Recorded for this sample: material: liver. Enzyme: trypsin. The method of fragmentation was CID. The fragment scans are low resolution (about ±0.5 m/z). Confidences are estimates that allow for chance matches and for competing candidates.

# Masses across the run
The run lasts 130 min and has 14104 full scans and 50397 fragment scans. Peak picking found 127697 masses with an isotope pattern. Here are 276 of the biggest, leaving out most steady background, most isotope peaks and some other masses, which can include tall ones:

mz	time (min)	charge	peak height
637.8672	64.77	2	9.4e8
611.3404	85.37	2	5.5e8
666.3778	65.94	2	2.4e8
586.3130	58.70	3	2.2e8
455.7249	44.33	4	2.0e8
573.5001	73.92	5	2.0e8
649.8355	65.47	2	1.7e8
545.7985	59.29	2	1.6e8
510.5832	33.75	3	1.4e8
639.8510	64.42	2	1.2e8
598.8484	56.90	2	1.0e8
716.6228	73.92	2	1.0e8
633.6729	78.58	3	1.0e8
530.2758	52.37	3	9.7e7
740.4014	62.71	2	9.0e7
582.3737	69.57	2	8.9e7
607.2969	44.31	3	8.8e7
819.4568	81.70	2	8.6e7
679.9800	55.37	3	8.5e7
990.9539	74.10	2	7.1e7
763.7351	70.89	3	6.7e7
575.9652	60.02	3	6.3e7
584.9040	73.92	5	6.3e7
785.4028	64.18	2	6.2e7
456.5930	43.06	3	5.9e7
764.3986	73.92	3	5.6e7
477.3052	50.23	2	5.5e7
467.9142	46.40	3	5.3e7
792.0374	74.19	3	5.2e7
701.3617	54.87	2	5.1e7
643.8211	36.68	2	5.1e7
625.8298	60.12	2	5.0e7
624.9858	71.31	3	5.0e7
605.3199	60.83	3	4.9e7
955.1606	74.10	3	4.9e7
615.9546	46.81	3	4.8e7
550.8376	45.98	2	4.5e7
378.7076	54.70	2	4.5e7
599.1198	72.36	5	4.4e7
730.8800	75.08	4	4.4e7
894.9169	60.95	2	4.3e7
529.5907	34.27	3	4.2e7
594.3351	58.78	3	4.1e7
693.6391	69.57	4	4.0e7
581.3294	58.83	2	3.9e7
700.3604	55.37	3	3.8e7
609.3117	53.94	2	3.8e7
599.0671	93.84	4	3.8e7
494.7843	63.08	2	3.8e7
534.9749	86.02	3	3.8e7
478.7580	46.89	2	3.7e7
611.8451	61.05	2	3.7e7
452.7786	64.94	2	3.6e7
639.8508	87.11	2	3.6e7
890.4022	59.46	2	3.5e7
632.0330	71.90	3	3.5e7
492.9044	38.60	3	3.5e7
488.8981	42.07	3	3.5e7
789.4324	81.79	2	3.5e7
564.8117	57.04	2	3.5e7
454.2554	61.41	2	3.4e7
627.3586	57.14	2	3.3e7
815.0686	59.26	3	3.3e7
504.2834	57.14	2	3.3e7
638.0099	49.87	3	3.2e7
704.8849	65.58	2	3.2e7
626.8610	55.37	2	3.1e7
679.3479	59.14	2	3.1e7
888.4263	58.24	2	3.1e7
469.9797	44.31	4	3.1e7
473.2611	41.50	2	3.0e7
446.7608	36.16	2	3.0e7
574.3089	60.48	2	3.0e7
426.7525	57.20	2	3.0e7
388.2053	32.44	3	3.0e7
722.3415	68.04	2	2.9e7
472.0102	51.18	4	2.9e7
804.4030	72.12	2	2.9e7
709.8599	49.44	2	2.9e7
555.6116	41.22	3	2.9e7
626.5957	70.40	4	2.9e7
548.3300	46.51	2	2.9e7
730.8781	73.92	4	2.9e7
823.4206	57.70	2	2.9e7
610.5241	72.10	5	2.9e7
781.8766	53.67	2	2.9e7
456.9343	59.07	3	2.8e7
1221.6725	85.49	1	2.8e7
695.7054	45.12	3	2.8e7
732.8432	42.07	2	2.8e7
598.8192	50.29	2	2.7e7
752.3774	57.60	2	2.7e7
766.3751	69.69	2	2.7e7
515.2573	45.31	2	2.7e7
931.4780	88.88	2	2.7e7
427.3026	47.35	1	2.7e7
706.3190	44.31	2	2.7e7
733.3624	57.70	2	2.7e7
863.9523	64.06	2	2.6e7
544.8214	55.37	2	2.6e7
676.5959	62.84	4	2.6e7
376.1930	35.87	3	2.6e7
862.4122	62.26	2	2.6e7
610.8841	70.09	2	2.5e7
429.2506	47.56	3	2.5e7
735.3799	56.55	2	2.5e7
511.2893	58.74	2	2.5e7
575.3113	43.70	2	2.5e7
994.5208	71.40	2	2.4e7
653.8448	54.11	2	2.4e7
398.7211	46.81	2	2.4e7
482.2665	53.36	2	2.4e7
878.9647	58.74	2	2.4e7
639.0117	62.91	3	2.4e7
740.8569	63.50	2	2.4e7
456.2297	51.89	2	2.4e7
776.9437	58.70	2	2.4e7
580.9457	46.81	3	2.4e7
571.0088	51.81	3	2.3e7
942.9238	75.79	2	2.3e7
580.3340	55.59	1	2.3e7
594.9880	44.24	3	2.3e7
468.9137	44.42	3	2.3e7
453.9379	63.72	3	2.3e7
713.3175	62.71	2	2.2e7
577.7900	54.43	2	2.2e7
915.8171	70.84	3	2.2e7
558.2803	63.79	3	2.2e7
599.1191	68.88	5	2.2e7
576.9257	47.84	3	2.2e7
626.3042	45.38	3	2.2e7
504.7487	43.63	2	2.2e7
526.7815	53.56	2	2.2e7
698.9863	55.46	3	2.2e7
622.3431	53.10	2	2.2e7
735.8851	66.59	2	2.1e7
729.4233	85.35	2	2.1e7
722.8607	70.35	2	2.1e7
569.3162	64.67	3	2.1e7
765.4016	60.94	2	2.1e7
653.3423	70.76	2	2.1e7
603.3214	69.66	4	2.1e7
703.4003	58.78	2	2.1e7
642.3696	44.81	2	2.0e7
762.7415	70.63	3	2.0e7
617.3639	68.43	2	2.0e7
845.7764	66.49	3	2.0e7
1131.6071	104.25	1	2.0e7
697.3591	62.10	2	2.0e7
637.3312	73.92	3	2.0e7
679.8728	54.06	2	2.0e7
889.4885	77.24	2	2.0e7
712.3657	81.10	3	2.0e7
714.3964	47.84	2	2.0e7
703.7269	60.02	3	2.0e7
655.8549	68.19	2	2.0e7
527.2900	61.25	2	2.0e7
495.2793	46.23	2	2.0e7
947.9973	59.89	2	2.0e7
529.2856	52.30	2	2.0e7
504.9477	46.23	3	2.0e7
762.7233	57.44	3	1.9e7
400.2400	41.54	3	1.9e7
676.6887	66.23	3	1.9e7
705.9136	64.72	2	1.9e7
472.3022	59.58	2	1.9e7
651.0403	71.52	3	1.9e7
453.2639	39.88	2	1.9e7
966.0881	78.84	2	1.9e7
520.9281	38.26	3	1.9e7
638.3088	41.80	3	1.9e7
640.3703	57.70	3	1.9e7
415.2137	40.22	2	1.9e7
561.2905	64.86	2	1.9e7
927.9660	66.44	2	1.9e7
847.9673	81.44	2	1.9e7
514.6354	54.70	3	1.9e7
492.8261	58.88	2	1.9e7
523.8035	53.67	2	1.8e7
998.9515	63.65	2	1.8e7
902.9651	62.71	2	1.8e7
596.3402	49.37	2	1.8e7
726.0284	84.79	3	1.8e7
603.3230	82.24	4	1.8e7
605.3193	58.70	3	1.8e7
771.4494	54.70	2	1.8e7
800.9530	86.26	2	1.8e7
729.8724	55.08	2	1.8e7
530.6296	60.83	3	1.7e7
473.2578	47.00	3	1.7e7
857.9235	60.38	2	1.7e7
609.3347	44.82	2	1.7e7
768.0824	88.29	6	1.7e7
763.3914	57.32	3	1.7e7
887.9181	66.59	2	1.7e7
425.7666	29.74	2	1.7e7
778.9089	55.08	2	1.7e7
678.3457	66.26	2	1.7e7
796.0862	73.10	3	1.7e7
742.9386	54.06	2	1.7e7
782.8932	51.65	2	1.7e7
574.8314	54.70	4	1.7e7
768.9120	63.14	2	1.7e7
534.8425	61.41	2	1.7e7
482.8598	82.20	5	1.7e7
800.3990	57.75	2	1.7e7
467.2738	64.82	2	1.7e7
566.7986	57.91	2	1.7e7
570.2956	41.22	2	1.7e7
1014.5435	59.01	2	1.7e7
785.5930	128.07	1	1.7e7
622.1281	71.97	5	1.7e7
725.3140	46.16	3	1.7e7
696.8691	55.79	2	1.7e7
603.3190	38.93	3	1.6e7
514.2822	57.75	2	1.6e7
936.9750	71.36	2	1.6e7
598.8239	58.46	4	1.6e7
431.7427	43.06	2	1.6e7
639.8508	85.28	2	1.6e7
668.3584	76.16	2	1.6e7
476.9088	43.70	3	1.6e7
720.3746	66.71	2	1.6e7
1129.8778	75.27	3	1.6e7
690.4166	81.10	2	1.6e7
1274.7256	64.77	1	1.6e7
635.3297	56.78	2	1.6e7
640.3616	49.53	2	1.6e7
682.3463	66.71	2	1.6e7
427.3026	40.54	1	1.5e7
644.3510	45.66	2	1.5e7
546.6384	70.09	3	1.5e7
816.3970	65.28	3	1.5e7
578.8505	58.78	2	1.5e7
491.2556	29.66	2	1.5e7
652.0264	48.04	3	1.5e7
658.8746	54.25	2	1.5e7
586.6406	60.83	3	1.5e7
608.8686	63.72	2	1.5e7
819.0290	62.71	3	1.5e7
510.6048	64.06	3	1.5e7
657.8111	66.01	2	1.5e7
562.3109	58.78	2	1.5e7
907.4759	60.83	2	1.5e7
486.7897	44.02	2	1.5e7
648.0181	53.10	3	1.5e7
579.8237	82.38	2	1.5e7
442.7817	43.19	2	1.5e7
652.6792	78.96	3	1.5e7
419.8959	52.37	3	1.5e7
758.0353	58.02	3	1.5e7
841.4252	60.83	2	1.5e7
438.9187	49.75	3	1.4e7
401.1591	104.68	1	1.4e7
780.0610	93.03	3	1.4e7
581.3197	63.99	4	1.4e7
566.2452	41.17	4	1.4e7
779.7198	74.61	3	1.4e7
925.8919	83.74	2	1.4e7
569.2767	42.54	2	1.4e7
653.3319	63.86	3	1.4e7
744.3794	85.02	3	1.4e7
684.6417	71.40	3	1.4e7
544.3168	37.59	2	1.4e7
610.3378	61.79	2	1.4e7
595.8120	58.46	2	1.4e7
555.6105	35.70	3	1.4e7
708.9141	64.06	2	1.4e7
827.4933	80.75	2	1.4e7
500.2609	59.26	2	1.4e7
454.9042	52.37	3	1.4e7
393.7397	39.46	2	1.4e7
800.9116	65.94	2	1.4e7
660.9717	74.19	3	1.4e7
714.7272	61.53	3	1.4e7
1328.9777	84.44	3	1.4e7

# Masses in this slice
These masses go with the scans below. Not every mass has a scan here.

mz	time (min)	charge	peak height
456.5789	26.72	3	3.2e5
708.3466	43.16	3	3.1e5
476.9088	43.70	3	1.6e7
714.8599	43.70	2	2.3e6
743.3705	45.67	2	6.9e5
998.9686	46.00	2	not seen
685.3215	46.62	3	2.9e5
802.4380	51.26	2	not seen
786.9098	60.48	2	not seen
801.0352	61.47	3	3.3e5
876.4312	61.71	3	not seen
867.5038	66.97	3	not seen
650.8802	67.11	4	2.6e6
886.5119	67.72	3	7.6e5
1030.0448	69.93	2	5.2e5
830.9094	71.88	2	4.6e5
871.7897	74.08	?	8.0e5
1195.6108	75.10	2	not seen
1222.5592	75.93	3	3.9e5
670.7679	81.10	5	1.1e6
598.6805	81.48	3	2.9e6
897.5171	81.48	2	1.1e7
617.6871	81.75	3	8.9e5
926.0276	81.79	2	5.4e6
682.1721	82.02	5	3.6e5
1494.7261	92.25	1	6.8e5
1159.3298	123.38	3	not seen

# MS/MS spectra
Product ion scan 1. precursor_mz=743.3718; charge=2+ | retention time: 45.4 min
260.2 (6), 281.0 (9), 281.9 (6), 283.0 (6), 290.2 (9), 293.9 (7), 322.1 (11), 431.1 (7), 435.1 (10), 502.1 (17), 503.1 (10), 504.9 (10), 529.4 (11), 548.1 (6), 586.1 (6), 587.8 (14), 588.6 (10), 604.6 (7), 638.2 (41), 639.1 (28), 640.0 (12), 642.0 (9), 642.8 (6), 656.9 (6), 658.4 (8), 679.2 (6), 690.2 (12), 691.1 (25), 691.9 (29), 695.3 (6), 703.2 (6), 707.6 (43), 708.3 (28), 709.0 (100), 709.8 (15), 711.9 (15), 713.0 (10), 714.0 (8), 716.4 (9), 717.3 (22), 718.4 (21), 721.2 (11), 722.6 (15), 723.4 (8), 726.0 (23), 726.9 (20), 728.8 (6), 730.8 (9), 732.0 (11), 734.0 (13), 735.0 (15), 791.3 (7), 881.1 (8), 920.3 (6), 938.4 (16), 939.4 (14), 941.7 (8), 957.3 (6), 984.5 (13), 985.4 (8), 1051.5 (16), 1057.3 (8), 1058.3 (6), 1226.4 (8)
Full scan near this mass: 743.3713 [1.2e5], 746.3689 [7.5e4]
Ranked matches: {"[+57.0215]-TYIIGELHPDDR": "65%"}
Fragment assignments:
mz,ion
290.2,y(2)
502.1,y(4)
938.4,y(8)
1051.5,y(9)
322.1,b(2)
435.1,b(3)
548.1,b(4)
984.5,b(8)
920.3,y(8)-H2O
716.4,b(6)-H2O
293.9,a(2)
985.4,b(8) M+1

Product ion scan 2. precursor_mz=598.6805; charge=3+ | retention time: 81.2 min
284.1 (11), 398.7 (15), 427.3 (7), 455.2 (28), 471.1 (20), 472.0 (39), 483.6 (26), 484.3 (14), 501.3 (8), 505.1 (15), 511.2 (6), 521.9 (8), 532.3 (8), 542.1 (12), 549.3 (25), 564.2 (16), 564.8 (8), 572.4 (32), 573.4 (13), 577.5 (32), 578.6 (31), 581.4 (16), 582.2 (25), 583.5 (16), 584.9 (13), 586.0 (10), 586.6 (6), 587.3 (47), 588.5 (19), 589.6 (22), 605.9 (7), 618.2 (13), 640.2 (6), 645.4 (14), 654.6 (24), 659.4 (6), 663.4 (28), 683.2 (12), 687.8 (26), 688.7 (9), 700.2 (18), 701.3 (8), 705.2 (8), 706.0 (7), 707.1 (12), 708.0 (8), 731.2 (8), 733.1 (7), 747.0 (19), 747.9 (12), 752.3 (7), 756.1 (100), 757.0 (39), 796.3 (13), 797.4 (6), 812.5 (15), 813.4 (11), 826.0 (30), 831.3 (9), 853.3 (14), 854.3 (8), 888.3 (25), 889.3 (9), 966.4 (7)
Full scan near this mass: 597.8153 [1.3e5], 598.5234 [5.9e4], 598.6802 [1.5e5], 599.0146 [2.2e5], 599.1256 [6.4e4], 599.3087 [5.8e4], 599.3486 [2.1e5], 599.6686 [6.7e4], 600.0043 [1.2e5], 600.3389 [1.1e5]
Ranked matches: {"GLLPEELTPLILETQK": "99%"}
Fragment assignments:
mz,ion
505.1,y(4)
618.2,y(5)
731.2,y(6)
521.9,y(9)²⁺
756.1,y(13)²⁺
812.5,y(14)²⁺
284.1,b(3)
752.3,b(7)
853.3,b(8)
427.3,b(8)²⁺
532.3,b(10)²⁺
645.4,b(12)²⁺
854.3,b(8) M+1

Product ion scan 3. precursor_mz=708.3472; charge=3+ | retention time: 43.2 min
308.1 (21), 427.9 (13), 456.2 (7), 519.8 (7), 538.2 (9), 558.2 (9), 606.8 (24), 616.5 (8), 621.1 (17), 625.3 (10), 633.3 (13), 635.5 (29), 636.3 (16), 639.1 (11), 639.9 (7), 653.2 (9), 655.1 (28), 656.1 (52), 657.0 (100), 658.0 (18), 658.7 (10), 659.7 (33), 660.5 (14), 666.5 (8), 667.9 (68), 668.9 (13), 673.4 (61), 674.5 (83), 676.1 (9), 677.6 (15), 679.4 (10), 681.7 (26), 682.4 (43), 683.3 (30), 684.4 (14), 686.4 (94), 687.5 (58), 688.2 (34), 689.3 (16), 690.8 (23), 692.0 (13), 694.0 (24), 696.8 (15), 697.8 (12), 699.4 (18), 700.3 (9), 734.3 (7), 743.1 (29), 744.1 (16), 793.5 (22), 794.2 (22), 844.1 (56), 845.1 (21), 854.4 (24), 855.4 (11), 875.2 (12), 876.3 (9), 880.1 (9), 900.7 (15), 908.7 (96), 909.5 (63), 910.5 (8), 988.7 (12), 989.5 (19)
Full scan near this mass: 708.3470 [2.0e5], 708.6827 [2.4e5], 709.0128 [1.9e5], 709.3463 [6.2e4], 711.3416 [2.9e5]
Ranked matches: {"FC[+57.0215]ETTIGC[+57.0215]KD[+57.0215]PAQGQLLK": "40%", "FC[+57.0215]ETTIGC[+57.0215]K[+57.0215]DPAQGQLLK": "30%"}
Fragment assignments (first sequence):
mz,ion
558.2,y(5)
686.4,y(6)
854.4,y(8)
427.9,y(8)²⁺
743.1,y(13)²⁺
793.5,y(14)²⁺
844.1,y(15)²⁺
908.7,y(16)²⁺
988.7,y(17)²⁺
659.7,y(17)³⁺
308.1,b(2)
538.2,b(4)
635.5,b(10)²⁺
855.4,y(8) M+1

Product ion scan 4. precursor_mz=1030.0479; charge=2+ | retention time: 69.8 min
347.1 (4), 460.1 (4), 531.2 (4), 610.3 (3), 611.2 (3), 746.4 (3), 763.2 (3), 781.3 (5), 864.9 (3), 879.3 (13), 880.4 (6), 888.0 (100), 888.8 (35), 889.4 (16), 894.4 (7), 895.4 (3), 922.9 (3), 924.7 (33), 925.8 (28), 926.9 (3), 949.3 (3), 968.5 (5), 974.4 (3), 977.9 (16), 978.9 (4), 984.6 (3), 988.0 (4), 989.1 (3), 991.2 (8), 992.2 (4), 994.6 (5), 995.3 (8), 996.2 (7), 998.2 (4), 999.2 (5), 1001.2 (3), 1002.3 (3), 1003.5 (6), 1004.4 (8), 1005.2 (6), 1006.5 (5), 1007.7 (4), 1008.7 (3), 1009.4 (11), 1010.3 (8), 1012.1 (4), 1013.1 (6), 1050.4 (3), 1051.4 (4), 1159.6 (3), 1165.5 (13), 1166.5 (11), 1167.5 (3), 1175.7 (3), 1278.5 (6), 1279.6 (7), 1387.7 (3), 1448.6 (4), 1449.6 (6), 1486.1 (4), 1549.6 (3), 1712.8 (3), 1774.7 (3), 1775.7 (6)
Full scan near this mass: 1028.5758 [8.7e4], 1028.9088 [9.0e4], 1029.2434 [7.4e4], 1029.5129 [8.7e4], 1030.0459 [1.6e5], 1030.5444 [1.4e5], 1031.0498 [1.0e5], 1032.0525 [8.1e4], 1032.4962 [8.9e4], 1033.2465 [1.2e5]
Ranked matches: {"[+57.0215]-LNPQTGLIDYDQLALTAR": "70%"}
Fragment assignments:
mz,ion
347.1,y(3)
460.1,y(4)
531.2,y(5)
1050.4,y(9)
1165.5,y(10)
1278.5,y(11)
1448.6,y(13)
1549.6,y(14)
888.0,y(16)²⁺
611.2,b(5)
781.3,b(7)
894.4,b(8)
1009.4,b(9)
1712.8,b(15)
763.2,b(7)-H2O
991.2,b(9)-H2O
879.3,y(16)-H2O²⁺ or y(16)-NH3²⁺
895.4,b(8) M+1
992.2,b(9)-H2O M+1
1010.3,b(9) M+1
1166.5,y(10) M+1

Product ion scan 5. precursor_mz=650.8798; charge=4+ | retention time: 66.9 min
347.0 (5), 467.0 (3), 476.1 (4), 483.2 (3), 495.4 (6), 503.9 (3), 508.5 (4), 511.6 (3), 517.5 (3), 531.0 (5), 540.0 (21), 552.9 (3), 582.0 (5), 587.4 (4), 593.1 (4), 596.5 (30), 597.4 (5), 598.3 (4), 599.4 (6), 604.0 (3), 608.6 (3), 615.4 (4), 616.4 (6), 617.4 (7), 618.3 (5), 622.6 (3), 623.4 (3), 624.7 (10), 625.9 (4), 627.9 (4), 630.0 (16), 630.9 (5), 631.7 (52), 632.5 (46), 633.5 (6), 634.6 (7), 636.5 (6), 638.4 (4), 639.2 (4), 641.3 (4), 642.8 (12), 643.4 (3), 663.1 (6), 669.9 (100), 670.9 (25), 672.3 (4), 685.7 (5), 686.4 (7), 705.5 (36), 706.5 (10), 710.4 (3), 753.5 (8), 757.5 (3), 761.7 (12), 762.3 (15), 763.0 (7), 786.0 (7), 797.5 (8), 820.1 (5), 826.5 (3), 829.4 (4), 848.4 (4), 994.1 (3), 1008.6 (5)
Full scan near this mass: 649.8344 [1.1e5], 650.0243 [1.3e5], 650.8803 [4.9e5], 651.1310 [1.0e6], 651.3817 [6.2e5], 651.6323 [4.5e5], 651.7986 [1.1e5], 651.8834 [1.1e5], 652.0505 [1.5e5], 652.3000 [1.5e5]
Ranked matches: {"RINVLPLGSGAIAGNPLGVDRELLR": "90%"}
Fragment assignments:
mz,ion
686.4,y(5)
669.9,y(12)²⁺
705.5,y(13)²⁺
762.3,y(14)²⁺
797.5,y(15)²⁺
483.2,b(4)
540.0,b(11)²⁺
631.7,b(13)²⁺
596.5,b(5) or b(12)²⁺

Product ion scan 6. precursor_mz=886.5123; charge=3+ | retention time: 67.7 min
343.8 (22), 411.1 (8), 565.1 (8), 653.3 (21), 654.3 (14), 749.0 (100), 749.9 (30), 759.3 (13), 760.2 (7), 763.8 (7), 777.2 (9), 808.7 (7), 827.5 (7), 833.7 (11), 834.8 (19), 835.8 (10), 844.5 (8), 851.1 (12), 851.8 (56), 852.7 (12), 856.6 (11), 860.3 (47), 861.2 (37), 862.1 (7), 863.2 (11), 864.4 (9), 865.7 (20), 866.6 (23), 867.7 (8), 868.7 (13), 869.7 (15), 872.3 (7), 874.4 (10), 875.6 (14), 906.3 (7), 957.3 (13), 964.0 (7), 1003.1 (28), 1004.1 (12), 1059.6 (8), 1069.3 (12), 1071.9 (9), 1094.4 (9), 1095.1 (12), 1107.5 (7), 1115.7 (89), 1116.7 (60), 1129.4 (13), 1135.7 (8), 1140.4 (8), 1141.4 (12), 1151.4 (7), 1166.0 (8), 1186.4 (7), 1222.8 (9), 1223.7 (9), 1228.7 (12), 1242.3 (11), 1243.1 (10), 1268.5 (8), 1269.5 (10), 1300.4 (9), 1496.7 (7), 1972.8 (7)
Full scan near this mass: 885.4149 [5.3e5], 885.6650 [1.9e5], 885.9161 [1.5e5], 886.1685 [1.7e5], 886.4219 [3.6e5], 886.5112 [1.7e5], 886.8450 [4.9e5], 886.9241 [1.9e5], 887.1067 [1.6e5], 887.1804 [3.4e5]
Ranked matches: {"[+57.0215]-RINVLPLGSGAIAGNPLGVDRELLR": "35%"}
Fragment assignments:
mz,ion
343.8,y(5)²⁺
957.3,y(8)
869.7,y(17)²⁺
1003.1,y(20)²⁺
1059.6,y(21)²⁺
1166.0,y(23)²⁺
1222.8,y(24)²⁺
653.3,b(5)
1135.7,b(11)
851.1,b(17)²⁺
1129.4,b(22)²⁺
1242.3,b(24)²⁺

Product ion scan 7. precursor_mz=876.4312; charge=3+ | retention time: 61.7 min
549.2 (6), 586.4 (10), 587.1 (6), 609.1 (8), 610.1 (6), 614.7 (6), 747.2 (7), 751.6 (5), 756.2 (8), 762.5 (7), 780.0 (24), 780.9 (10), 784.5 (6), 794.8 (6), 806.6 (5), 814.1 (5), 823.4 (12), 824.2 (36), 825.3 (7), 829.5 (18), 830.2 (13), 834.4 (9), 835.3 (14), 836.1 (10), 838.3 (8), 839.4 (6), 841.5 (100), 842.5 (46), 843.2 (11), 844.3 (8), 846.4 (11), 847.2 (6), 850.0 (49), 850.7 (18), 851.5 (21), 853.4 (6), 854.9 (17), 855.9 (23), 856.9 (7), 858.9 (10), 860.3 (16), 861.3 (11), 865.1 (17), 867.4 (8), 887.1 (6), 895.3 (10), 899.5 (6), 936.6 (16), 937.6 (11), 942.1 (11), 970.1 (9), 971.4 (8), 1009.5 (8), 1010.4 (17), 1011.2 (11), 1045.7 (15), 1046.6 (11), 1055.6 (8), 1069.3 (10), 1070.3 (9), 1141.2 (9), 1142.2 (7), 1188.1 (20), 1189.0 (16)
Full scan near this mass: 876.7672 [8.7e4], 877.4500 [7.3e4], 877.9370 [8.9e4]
Ranked matches: {"DHGDLAFVDVPND[+57.0215]SSFQIVKNPR": "20%", "DHGDLAFVDVPNDSSFQIVK[+57.0215]NPR": "15%"}
Fragment assignments (first sequence):
mz,ion
780.0,y(13)²⁺
829.5,y(14)²⁺
887.1,y(15)²⁺
936.6,y(16)²⁺
1010.4,y(17)²⁺
1045.7,y(18)²⁺
1188.1,y(21)²⁺
609.1,b(6)
756.2,b(7)
814.1,b(15)²⁺

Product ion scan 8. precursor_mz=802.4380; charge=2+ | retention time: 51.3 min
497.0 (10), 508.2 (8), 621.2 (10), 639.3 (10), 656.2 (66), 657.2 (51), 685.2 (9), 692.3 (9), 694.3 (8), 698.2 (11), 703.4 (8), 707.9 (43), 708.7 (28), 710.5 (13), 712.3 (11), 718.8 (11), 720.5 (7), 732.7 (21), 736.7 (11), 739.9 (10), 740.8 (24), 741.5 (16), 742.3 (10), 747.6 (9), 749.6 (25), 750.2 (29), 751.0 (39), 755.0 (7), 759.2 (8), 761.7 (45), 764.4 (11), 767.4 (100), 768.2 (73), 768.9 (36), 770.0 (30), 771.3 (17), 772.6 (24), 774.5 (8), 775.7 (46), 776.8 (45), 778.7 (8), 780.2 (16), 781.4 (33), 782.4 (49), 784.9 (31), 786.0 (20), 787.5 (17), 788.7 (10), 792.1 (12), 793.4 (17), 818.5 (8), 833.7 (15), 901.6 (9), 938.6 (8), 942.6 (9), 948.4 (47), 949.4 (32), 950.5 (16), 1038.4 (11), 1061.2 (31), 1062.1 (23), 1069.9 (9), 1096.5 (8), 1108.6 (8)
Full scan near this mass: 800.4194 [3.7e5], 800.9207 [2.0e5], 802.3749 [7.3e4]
Ranked matches: {"HEQILVLDPPSDLK": "25%"}
Fragment assignments:
mz,ion
656.2,y(6)
771.3,y(7)
1096.5,y(10)
508.2,b(4)
621.2,b(5)
720.5,b(6)
833.7,b(7)
948.4,b(8)
639.3,y(6)-NH3
703.4,b(6)-NH3
692.3,a(6)
793.4,precursor-H2O²⁺
949.4,b(8) M+1

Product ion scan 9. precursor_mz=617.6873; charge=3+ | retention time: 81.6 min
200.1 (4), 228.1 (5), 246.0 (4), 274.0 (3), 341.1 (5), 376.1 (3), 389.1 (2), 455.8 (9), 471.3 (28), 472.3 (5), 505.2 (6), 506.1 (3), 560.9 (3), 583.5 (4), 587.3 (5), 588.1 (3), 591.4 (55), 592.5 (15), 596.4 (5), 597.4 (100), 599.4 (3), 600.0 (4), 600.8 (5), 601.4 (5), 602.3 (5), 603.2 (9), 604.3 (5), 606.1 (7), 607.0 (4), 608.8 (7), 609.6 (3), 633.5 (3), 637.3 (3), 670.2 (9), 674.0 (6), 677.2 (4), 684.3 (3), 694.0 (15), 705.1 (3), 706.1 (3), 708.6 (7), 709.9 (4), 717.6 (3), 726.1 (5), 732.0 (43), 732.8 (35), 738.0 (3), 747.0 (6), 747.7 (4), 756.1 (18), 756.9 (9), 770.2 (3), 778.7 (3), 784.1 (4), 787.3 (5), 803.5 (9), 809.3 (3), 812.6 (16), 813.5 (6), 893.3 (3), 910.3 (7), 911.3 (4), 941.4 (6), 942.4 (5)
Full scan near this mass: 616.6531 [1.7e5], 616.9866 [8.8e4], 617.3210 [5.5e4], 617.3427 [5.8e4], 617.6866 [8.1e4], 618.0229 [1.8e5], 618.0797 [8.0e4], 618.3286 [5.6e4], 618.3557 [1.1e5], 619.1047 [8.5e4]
Ranked matches: {"[+57.0215]-GLLPEELTPLILETQK": "35%"}
Fragment assignments:
mz,ion
376.1,y(3)
505.2,y(4)
941.4,y(8)
471.3,y(8)²⁺
756.1,y(13)²⁺
812.6,y(14)²⁺
228.1,b(2)
341.1,b(3)
809.3,b(7)
910.3,b(8)
455.8,b(8)²⁺
803.5,y(14)-H2O²⁺
200.1,a(2)
506.1,y(4) M+1
911.3,b(8) M+1
942.4,y(8) M+1

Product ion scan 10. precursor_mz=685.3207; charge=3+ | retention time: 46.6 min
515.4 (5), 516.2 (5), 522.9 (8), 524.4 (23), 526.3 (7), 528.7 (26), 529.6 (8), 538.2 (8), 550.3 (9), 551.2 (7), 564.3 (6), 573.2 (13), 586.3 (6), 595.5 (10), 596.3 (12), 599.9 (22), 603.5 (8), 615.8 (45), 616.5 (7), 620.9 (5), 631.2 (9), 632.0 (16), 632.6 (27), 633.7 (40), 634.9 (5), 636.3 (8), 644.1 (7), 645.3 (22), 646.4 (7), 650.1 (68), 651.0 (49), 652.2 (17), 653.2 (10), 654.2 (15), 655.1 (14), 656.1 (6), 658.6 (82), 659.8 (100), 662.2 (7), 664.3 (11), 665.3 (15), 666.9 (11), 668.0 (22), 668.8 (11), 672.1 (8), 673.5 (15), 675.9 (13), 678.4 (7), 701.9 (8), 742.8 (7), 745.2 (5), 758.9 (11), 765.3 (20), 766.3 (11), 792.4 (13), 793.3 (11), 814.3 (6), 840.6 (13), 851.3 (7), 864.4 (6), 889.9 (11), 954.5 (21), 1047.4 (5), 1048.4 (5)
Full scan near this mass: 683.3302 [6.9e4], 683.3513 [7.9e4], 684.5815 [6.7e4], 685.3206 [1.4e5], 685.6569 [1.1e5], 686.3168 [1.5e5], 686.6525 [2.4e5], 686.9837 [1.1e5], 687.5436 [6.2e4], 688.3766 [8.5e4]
Ranked matches: {"[+57.0215]-LRGEDGESEC[+57.0215]VINYVEK": "55%"}
Fragment assignments:
mz,ion
538.2,y(4)
765.3,y(6)
620.9,y(10)²⁺
814.3,b(7)
645.3,b(11)²⁺
701.9,b(12)²⁺
758.9,b(13)²⁺
840.6,b(14)²⁺
889.9,b(15)²⁺
954.5,b(16)²⁺
766.3,y(6) M+1

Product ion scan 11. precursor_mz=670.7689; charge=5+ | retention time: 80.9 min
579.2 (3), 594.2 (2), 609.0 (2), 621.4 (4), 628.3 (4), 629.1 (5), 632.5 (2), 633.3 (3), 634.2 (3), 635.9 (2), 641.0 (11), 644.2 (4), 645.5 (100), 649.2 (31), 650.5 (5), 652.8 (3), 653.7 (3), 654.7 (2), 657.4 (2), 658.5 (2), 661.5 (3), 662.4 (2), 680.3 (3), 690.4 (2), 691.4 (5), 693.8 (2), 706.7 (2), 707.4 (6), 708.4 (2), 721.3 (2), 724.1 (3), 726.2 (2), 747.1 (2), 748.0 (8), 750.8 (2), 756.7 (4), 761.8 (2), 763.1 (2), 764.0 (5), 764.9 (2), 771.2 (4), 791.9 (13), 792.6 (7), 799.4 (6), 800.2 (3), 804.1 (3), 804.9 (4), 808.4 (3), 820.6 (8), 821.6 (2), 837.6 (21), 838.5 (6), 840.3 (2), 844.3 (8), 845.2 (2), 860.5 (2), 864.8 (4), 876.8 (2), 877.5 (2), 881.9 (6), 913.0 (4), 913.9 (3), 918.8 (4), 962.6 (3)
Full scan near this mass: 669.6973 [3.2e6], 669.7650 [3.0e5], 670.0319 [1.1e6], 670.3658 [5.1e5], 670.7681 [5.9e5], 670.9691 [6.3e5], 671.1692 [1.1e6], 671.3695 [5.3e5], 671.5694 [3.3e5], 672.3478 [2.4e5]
Ranked matches: {"LRPVAGLLSSRDFLGGLAFRVFHC[+57.0215]TQYIR": "99%"}
Fragment assignments:
mz,ion
680.3,y(5)
840.3,y(6)
837.6,b(23)³⁺
791.9,b(15)²⁺ or b(22)³⁺

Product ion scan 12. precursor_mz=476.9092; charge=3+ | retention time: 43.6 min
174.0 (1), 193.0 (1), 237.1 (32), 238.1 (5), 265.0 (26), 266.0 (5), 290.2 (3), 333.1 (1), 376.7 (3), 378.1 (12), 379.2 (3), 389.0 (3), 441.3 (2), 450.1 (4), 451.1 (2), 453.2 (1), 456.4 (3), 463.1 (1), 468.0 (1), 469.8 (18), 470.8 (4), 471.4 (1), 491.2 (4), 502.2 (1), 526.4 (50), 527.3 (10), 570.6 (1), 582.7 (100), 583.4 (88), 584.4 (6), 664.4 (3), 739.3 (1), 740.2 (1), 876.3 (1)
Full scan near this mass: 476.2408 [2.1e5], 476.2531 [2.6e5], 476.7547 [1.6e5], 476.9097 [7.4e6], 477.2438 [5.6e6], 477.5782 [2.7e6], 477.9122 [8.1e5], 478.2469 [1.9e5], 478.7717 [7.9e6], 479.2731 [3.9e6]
Ranked matches: {"TYIIGELHPDDR": "99%"}
Fragment assignments:
mz,ion
290.2,y(2)
502.2,y(4)
376.7,y(6)²⁺
441.3,y(7)²⁺
469.8,y(8)²⁺
526.4,y(9)²⁺
582.7,y(10)²⁺
389.0,y(10)³⁺
664.4,y(11)²⁺
265.0,b(2)
378.1,b(3)
491.2,b(4)
237.1,a(2)
379.2,b(3) M+1

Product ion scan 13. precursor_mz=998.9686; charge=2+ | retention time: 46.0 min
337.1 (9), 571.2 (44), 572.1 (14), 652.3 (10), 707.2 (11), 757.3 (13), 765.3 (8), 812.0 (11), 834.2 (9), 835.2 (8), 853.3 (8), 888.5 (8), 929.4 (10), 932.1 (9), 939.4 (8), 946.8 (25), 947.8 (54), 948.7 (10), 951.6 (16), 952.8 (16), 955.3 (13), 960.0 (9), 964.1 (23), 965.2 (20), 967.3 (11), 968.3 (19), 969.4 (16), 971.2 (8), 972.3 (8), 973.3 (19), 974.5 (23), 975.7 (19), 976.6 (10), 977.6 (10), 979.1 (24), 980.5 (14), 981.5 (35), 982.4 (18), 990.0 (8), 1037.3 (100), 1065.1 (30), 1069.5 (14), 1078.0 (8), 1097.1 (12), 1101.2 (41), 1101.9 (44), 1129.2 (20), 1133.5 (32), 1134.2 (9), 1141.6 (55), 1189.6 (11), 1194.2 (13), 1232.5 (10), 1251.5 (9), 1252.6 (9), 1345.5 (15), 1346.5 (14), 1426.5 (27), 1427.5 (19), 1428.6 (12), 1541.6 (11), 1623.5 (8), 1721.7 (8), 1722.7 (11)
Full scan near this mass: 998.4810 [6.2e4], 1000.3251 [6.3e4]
Ranked matches: {"LRGEDGESEC[+57.0215]VINYVEK": "99%"}
Fragment assignments:
mz,ion
652.3,y(5)
765.3,y(6)
1426.5,y(12)
1541.6,y(13)
571.2,b(5)
757.3,b(7)
973.3,b(9)
1133.5,b(10)
1232.5,b(11)
1345.5,b(12)
812.0,b(14)²⁺
1721.7,b(15)
955.3,b(9)-H2O
990.0,precursor-H2O²⁺
572.1,b(5) M+1
1346.5,b(12) M+1
1427.5,y(12) M+1

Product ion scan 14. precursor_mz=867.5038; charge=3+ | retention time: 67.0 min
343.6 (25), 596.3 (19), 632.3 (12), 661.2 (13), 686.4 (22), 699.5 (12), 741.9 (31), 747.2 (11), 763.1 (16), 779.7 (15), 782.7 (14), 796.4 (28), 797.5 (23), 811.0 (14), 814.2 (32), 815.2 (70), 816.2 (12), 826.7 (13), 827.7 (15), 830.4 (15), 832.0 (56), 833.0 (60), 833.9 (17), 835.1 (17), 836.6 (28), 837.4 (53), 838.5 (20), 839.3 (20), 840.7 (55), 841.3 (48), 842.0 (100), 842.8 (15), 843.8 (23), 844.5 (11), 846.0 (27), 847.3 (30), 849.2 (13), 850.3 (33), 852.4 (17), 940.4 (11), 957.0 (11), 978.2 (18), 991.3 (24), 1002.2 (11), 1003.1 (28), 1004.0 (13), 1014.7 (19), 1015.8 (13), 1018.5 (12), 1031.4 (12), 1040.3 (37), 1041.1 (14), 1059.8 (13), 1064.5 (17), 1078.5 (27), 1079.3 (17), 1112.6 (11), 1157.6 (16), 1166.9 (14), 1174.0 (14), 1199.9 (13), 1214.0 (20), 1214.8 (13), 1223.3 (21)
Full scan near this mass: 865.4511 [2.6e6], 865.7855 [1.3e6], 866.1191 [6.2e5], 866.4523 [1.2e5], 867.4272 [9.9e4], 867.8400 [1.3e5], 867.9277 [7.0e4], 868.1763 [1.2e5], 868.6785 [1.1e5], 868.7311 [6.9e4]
Ranked matches: {"RINVLPLGSGAIAGNPLGVDRELLR": "90%"}
Fragment assignments:
mz,ion
686.4,y(5)
1003.1,y(20)²⁺
1059.8,y(21)²⁺
1078.5,b(11)
842.0,b(18)-H2O²⁺
596.3,b(5) or b(12)²⁺
1214.0,b(24)²⁺ or y(24)-H2O²⁺

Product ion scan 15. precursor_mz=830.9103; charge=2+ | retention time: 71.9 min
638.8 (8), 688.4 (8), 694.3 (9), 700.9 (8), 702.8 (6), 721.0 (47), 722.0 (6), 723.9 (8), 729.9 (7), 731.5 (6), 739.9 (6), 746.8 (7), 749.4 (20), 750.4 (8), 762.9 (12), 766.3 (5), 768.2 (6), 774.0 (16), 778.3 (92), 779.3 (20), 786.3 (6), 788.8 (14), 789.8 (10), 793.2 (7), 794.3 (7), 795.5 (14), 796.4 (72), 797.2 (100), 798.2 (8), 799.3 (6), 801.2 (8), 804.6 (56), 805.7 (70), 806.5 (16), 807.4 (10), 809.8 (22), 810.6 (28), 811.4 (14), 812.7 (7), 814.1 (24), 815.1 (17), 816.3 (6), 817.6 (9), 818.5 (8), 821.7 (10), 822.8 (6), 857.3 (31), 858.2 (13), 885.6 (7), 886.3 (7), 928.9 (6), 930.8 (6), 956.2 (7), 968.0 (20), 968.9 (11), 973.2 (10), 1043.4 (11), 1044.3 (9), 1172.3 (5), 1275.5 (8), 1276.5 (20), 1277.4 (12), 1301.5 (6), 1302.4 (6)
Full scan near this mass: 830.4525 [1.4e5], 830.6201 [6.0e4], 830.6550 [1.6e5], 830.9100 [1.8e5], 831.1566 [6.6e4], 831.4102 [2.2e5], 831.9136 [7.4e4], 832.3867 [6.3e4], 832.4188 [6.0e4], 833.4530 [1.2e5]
Ranked matches: {"IFVEESVYD[+57.0215]EFVK": "20%", "IFVEESVYDE[+57.0215]FVK": "15%"}
Fragment assignments (first sequence):
mz,ion
694.3,y(5)
857.3,y(6)
1043.4,y(8)
1172.3,y(9)
1301.5,y(10)
700.9,y(11)²⁺
786.3,b(7)-H2O
821.7,precursor-H2O²⁺
858.2,y(6) M+1
1044.3,y(8) M+1
1302.4,y(10) M+1

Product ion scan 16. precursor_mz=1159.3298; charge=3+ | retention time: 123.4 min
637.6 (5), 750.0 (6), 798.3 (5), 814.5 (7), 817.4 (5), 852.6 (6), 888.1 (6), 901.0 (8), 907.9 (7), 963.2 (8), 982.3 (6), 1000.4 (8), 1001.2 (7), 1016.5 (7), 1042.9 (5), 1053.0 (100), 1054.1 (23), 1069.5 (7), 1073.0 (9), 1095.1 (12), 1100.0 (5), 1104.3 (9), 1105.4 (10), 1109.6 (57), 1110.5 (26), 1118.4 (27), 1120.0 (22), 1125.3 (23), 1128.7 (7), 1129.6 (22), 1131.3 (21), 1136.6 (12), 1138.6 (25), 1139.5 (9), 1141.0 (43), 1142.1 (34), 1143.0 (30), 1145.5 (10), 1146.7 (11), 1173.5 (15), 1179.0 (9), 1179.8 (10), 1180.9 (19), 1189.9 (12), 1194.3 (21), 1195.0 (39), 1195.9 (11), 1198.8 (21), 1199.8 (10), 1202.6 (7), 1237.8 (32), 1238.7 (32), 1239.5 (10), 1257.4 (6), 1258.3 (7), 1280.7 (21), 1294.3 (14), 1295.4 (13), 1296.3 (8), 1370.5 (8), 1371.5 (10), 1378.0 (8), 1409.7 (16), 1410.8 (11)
Ranked matches: {"VLEDSLTEISGLIPEVLNMFPILLRIPGLPGK isolated at M+2": "60%"}
Fragment assignments:
mz,ion
637.6,y(12)²⁺
1053.0,y(19)²⁺
1109.6,y(20)²⁺
1194.3,y(22)²⁺
1237.8,y(23)²⁺
1294.3,y(24)²⁺
1409.7,y(26)²⁺
1000.4,b(9)
1069.5,b(10)-H2O
1141.0,b(21)-H2O²⁺

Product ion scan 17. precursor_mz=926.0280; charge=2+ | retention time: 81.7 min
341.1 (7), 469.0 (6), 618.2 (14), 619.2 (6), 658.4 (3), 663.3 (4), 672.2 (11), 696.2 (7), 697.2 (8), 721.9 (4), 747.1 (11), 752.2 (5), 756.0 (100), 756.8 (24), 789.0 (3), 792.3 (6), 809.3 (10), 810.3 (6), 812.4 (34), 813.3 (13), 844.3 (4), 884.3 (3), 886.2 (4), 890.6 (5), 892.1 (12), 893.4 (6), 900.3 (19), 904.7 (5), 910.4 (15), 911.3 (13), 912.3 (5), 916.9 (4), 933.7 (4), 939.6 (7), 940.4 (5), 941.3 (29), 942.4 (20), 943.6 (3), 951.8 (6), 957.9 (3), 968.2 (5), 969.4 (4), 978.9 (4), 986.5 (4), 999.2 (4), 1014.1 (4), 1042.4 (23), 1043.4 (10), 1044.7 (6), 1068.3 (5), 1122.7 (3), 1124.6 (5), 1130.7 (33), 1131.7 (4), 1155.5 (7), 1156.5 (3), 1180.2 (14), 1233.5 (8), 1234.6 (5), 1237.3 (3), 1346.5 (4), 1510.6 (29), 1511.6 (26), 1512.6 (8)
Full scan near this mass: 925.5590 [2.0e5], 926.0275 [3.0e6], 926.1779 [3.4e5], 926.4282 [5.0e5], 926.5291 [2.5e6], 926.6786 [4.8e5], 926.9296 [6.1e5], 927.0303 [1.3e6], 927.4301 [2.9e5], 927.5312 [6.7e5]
Relative to scan 2, this peptide measures about 57.02 Da heavier. The peaks in common include that scan's y(5), y(13)²⁺ and y(14)²⁺. Shifted by that mass: scan 2's b(3) to 341.1, b(7) to 809.3, b(8) to 910.4.
Ranked matches: {"[+57.0215]-GLLPEELTPLILETQK": "70%"}
Fragment assignments:
mz,ion
618.2,y(5)
844.3,y(7)
941.3,y(8)
1042.4,y(9)
1155.5,y(10)
1510.6,y(13)
756.0,y(13)²⁺
812.4,y(14)²⁺
341.1,b(3)
696.2,b(6)
809.3,b(7)
910.4,b(8)
1233.5,b(11)
792.3,b(7)-NH3
893.4,b(8)-NH3
916.9,precursor-H2O²⁺
619.2,y(5) M+1
810.3,b(7) M+1
942.4,y(8) M+1
1043.4,y(9) M+1
1156.5,y(10) M+1
1234.6,b(11) M+1
1511.6,y(13) M+1

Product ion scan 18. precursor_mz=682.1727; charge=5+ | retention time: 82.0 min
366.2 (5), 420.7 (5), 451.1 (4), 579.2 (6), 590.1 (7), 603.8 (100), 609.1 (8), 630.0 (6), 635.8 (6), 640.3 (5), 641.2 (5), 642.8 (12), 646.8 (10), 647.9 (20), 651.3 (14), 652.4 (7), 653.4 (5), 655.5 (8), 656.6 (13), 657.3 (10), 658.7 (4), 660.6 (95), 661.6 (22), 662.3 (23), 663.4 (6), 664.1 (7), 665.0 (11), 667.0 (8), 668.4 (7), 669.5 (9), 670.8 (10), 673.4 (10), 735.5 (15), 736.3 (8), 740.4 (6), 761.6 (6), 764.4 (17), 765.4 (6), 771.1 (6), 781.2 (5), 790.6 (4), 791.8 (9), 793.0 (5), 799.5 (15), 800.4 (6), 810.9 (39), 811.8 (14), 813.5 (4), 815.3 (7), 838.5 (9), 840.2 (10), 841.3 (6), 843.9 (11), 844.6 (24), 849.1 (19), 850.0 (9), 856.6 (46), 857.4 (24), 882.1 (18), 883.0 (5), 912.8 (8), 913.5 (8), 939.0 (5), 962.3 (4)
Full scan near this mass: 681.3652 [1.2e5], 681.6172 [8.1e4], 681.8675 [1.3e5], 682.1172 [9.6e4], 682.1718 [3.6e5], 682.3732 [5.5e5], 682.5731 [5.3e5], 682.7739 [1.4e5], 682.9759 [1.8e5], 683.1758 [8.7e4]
Ranked matches: {"[+57.0215]-LRPVAGLLSSRDFLGGLAFRVFHC[+57.0215]TQYIR": "60%"}
Fragment assignments:
mz,ion
451.1,y(3)
579.2,y(4)
840.2,y(6)
799.5,y(12)²⁺
646.8,y(16)³⁺
651.3,b(6)
764.4,b(7)
735.5,b(13)²⁺
791.8,b(14)²⁺
849.1,b(16)²⁺
810.9,b(22)³⁺
856.6,b(23)³⁺
662.3,y(5)-H2O or b(12)²⁺
652.4,b(6) M+1
765.4,b(7) M+1
841.3,y(6) M+1

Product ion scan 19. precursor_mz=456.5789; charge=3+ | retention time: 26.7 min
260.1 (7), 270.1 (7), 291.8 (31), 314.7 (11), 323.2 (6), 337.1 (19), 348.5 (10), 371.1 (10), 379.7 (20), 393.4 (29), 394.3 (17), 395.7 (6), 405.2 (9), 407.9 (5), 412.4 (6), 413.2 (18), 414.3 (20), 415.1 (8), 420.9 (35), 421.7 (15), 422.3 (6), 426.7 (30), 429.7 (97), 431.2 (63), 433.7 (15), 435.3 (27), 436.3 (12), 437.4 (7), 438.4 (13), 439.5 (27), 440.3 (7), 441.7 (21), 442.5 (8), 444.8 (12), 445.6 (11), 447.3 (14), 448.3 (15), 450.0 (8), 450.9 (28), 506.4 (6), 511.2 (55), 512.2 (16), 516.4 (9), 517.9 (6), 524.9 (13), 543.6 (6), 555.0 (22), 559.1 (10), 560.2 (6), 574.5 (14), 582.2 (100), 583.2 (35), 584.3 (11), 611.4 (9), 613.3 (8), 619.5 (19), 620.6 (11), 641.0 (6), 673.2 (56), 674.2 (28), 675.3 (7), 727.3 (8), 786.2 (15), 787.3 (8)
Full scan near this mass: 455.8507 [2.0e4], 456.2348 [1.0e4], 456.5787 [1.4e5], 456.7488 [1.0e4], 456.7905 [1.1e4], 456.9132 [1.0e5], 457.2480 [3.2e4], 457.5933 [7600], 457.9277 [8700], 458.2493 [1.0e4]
Ranked matches: {"RLC[+57.0215]ENIAGH[+57.0215]LK": "75%"}
Fragment assignments:
mz,ion
260.1,y(2)
511.2,y(4)
582.2,y(5)
291.8,y(5)²⁺
405.2,y(7)²⁺
270.1,b(2)
559.1,b(4)
673.2,b(5)
337.1,b(5)²⁺
786.2,b(6)
611.4,b(10)²⁺
512.2,y(4) M+1
583.2,y(5) M+1
674.2,b(5) M+1
787.3,b(6) M+1

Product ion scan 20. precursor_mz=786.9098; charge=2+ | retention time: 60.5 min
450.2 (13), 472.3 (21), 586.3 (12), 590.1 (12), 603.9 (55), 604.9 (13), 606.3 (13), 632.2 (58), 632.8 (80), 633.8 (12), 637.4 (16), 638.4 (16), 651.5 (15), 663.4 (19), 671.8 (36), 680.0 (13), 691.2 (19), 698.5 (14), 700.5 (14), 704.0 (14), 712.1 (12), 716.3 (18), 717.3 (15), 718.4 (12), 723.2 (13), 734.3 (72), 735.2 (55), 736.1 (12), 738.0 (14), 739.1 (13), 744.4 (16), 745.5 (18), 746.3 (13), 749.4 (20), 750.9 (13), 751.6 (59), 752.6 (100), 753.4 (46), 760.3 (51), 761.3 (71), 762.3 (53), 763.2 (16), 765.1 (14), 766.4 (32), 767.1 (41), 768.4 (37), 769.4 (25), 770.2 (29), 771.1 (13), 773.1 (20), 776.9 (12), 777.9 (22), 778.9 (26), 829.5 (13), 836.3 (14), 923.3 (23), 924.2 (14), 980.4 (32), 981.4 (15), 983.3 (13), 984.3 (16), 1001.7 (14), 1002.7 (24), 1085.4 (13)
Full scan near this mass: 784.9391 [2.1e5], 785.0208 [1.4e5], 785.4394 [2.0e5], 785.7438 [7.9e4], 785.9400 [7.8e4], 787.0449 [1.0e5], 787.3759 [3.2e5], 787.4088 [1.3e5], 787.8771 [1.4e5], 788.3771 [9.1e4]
Ranked matches: {"VMEETFSYLLGRK": "90%"}
Fragment assignments:
mz,ion
586.3,y(5)
749.4,y(6)
671.8,y(11)²⁺
590.1,b(5)
777.9,precursor-H2O²⁺

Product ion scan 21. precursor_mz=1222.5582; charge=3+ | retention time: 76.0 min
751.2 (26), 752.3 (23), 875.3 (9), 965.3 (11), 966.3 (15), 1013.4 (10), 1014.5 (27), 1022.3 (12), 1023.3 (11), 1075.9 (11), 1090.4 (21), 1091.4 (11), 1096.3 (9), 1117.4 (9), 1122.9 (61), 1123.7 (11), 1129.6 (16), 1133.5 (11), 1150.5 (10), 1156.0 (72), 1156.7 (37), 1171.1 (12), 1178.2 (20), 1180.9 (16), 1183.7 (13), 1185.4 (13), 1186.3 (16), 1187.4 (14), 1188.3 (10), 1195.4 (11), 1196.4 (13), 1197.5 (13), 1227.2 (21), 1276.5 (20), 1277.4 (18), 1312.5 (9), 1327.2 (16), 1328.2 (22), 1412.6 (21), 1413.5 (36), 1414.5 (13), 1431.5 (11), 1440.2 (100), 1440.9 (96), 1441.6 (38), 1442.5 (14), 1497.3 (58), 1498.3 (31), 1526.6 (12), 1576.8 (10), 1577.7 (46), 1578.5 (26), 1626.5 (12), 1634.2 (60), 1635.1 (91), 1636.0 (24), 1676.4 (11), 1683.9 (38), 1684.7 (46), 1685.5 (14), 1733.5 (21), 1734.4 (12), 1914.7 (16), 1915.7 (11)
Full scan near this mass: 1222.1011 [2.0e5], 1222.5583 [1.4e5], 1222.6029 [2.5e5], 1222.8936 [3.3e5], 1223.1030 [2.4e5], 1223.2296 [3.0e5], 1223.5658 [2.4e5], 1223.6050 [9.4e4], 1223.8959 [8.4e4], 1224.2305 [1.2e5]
Ranked matches: {"TVVVNC[+57.0215]NPETVSTDFD[+57.0215]EC[+57.0215]DKLYFEELSLER": "20%", "TVVVNC[+57.0215]NPETVSTDFDE[+57.0215]C[+57.0215]DKLYFEELSLER": "15%", "TVVVNC[+57.0215]NPETVSTDFDEC[+57.0215]D[+57.0215]KLYFEELSLER": "15%", "TVVVNC[+57.0215]NPETVSTDFDEC[+57.0215]DK[+57.0215]LYFEELSLER": "10%"}
Fragment assignments (first sequence):
mz,ion
875.3,y(7)
1022.3,y(8)
1185.4,y(9)
1075.9,y(16)²⁺
1133.5,y(17)²⁺
1183.7,y(18)²⁺
1227.2,y(19)²⁺
1276.5,y(20)²⁺
1327.2,y(21)²⁺
1440.2,y(23)²⁺
1497.3,y(24)²⁺
1634.2,y(26)²⁺
1683.9,y(27)²⁺
1122.9,y(27)³⁺
1733.5,y(28)²⁺
1156.0,y(28)³⁺
1013.4,b(9)

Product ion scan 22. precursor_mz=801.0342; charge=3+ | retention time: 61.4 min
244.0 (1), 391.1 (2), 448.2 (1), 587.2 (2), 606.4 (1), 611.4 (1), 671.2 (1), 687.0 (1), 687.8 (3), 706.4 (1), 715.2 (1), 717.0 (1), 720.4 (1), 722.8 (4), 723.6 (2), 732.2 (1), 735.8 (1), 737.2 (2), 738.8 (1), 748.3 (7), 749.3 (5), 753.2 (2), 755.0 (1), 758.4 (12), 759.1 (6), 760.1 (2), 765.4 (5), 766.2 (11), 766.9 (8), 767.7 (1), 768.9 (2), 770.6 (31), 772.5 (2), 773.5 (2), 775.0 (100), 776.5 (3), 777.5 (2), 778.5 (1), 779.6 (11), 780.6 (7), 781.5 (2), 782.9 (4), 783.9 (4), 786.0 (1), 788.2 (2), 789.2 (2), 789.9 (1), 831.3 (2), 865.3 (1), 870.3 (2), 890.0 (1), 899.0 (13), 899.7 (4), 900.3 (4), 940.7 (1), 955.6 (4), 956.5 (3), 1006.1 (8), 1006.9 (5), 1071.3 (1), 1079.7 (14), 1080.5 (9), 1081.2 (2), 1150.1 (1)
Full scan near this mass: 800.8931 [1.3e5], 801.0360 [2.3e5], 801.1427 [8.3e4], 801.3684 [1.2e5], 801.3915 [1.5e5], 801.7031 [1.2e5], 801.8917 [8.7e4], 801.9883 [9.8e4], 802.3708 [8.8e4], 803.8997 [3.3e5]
Ranked matches: {"NEFTLGE[+57.0215]EC[+57.0215]ELETMTGEKVK": "20%", "NEFTLGEEC[+57.0215]E[+57.0215]LETMTGEKVK": "5%"}
Fragment assignments (first sequence):
mz,ion
899.0,y(15)²⁺
955.6,y(16)²⁺
1006.1,y(17)²⁺
1079.7,y(18)²⁺
391.1,b(3)

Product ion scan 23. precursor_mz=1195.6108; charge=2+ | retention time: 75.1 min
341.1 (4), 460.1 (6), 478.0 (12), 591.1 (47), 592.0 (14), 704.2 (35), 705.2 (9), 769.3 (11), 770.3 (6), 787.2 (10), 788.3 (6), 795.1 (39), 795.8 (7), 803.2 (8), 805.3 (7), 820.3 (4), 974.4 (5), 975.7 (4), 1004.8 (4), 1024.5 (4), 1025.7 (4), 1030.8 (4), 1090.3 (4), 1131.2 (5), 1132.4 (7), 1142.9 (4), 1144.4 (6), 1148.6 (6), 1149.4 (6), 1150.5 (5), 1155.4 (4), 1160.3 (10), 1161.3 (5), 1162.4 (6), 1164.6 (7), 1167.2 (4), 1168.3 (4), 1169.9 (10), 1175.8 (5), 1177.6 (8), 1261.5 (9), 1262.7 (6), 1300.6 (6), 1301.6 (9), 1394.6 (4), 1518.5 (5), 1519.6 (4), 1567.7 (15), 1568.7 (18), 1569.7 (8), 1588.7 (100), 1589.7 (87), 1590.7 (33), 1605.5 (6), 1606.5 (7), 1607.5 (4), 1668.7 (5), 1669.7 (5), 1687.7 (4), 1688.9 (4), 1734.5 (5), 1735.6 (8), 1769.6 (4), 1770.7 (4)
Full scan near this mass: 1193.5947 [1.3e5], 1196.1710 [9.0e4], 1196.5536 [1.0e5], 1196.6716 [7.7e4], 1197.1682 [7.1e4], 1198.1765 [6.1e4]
Ranked matches: {"[+57.0215]-SEVTFTTPAVYIYTSGTTGLPK": "40%"}
Fragment assignments:
mz,ion
1024.5,y(10)
1300.6,y(12)
1567.7,y(15)
704.2,b(6)-H2O
805.3,b(7)-H2O
705.2,b(6)-H2O M+1
1568.7,y(15) M+1

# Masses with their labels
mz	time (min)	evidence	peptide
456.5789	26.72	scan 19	RLC[+57.0215]ENIAGH[+57.0215]LK (uncertain)
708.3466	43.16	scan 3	FC[+57.0215]ETTIGC[+57.0215]KD[+57.0215]PAQGQLLK (only a guess)
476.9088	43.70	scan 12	TYIIGELHPDDR
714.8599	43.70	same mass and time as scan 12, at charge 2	TYIIGELHPDDR
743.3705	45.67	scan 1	[+57.0215]-TYIIGELHPDDR (uncertain)
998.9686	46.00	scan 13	LRGEDGESEC[+57.0215]VINYVEK
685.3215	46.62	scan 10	[+57.0215]-LRGEDGESEC[+57.0215]VINYVEK (uncertain)
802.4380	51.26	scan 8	HEQILVLDPPSDLK (only a guess)
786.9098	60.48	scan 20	VMEETFSYLLGRK
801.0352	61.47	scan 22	NEFTLGE[+57.0215]EC[+57.0215]ELETMTGEKVK (only a guess)
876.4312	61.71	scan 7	DHGDLAFVDVPND[+57.0215]SSFQIVKNPR (only a guess)
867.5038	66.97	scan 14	RINVLPLGSGAIAGNPLGVDRELLR
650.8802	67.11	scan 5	RINVLPLGSGAIAGNPLGVDRELLR
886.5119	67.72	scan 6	[+57.0215]-RINVLPLGSGAIAGNPLGVDRELLR (only a guess)
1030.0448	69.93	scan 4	[+57.0215]-LNPQTGLIDYDQLALTAR (uncertain)
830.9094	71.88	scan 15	IFVEESVYD[+57.0215]EFVK (only a guess)
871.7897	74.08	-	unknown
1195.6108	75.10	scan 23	[+57.0215]-SEVTFTTPAVYIYTSGTTGLPK (only a guess)
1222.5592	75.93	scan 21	TVVVNC[+57.0215]NPETVSTDFD[+57.0215]EC[+57.0215]DKLYFEELSLER (only a guess)
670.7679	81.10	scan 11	LRPVAGLLSSRDFLGGLAFRVFHC[+57.0215]TQYIR
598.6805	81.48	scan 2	GLLPEELTPLILETQK
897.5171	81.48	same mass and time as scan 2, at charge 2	GLLPEELTPLILETQK
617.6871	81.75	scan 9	[+57.0215]-GLLPEELTPLILETQK (only a guess)
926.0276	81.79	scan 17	[+57.0215]-GLLPEELTPLILETQK (uncertain)
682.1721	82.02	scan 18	[+57.0215]-LRPVAGLLSSRDFLGGLAFRVFHC[+57.0215]TQYIR (uncertain)
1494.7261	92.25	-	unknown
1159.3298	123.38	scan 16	VLEDSLTEISGLIPEVLNMFPILLRIPGLPGK isolated at M+2 (uncertain)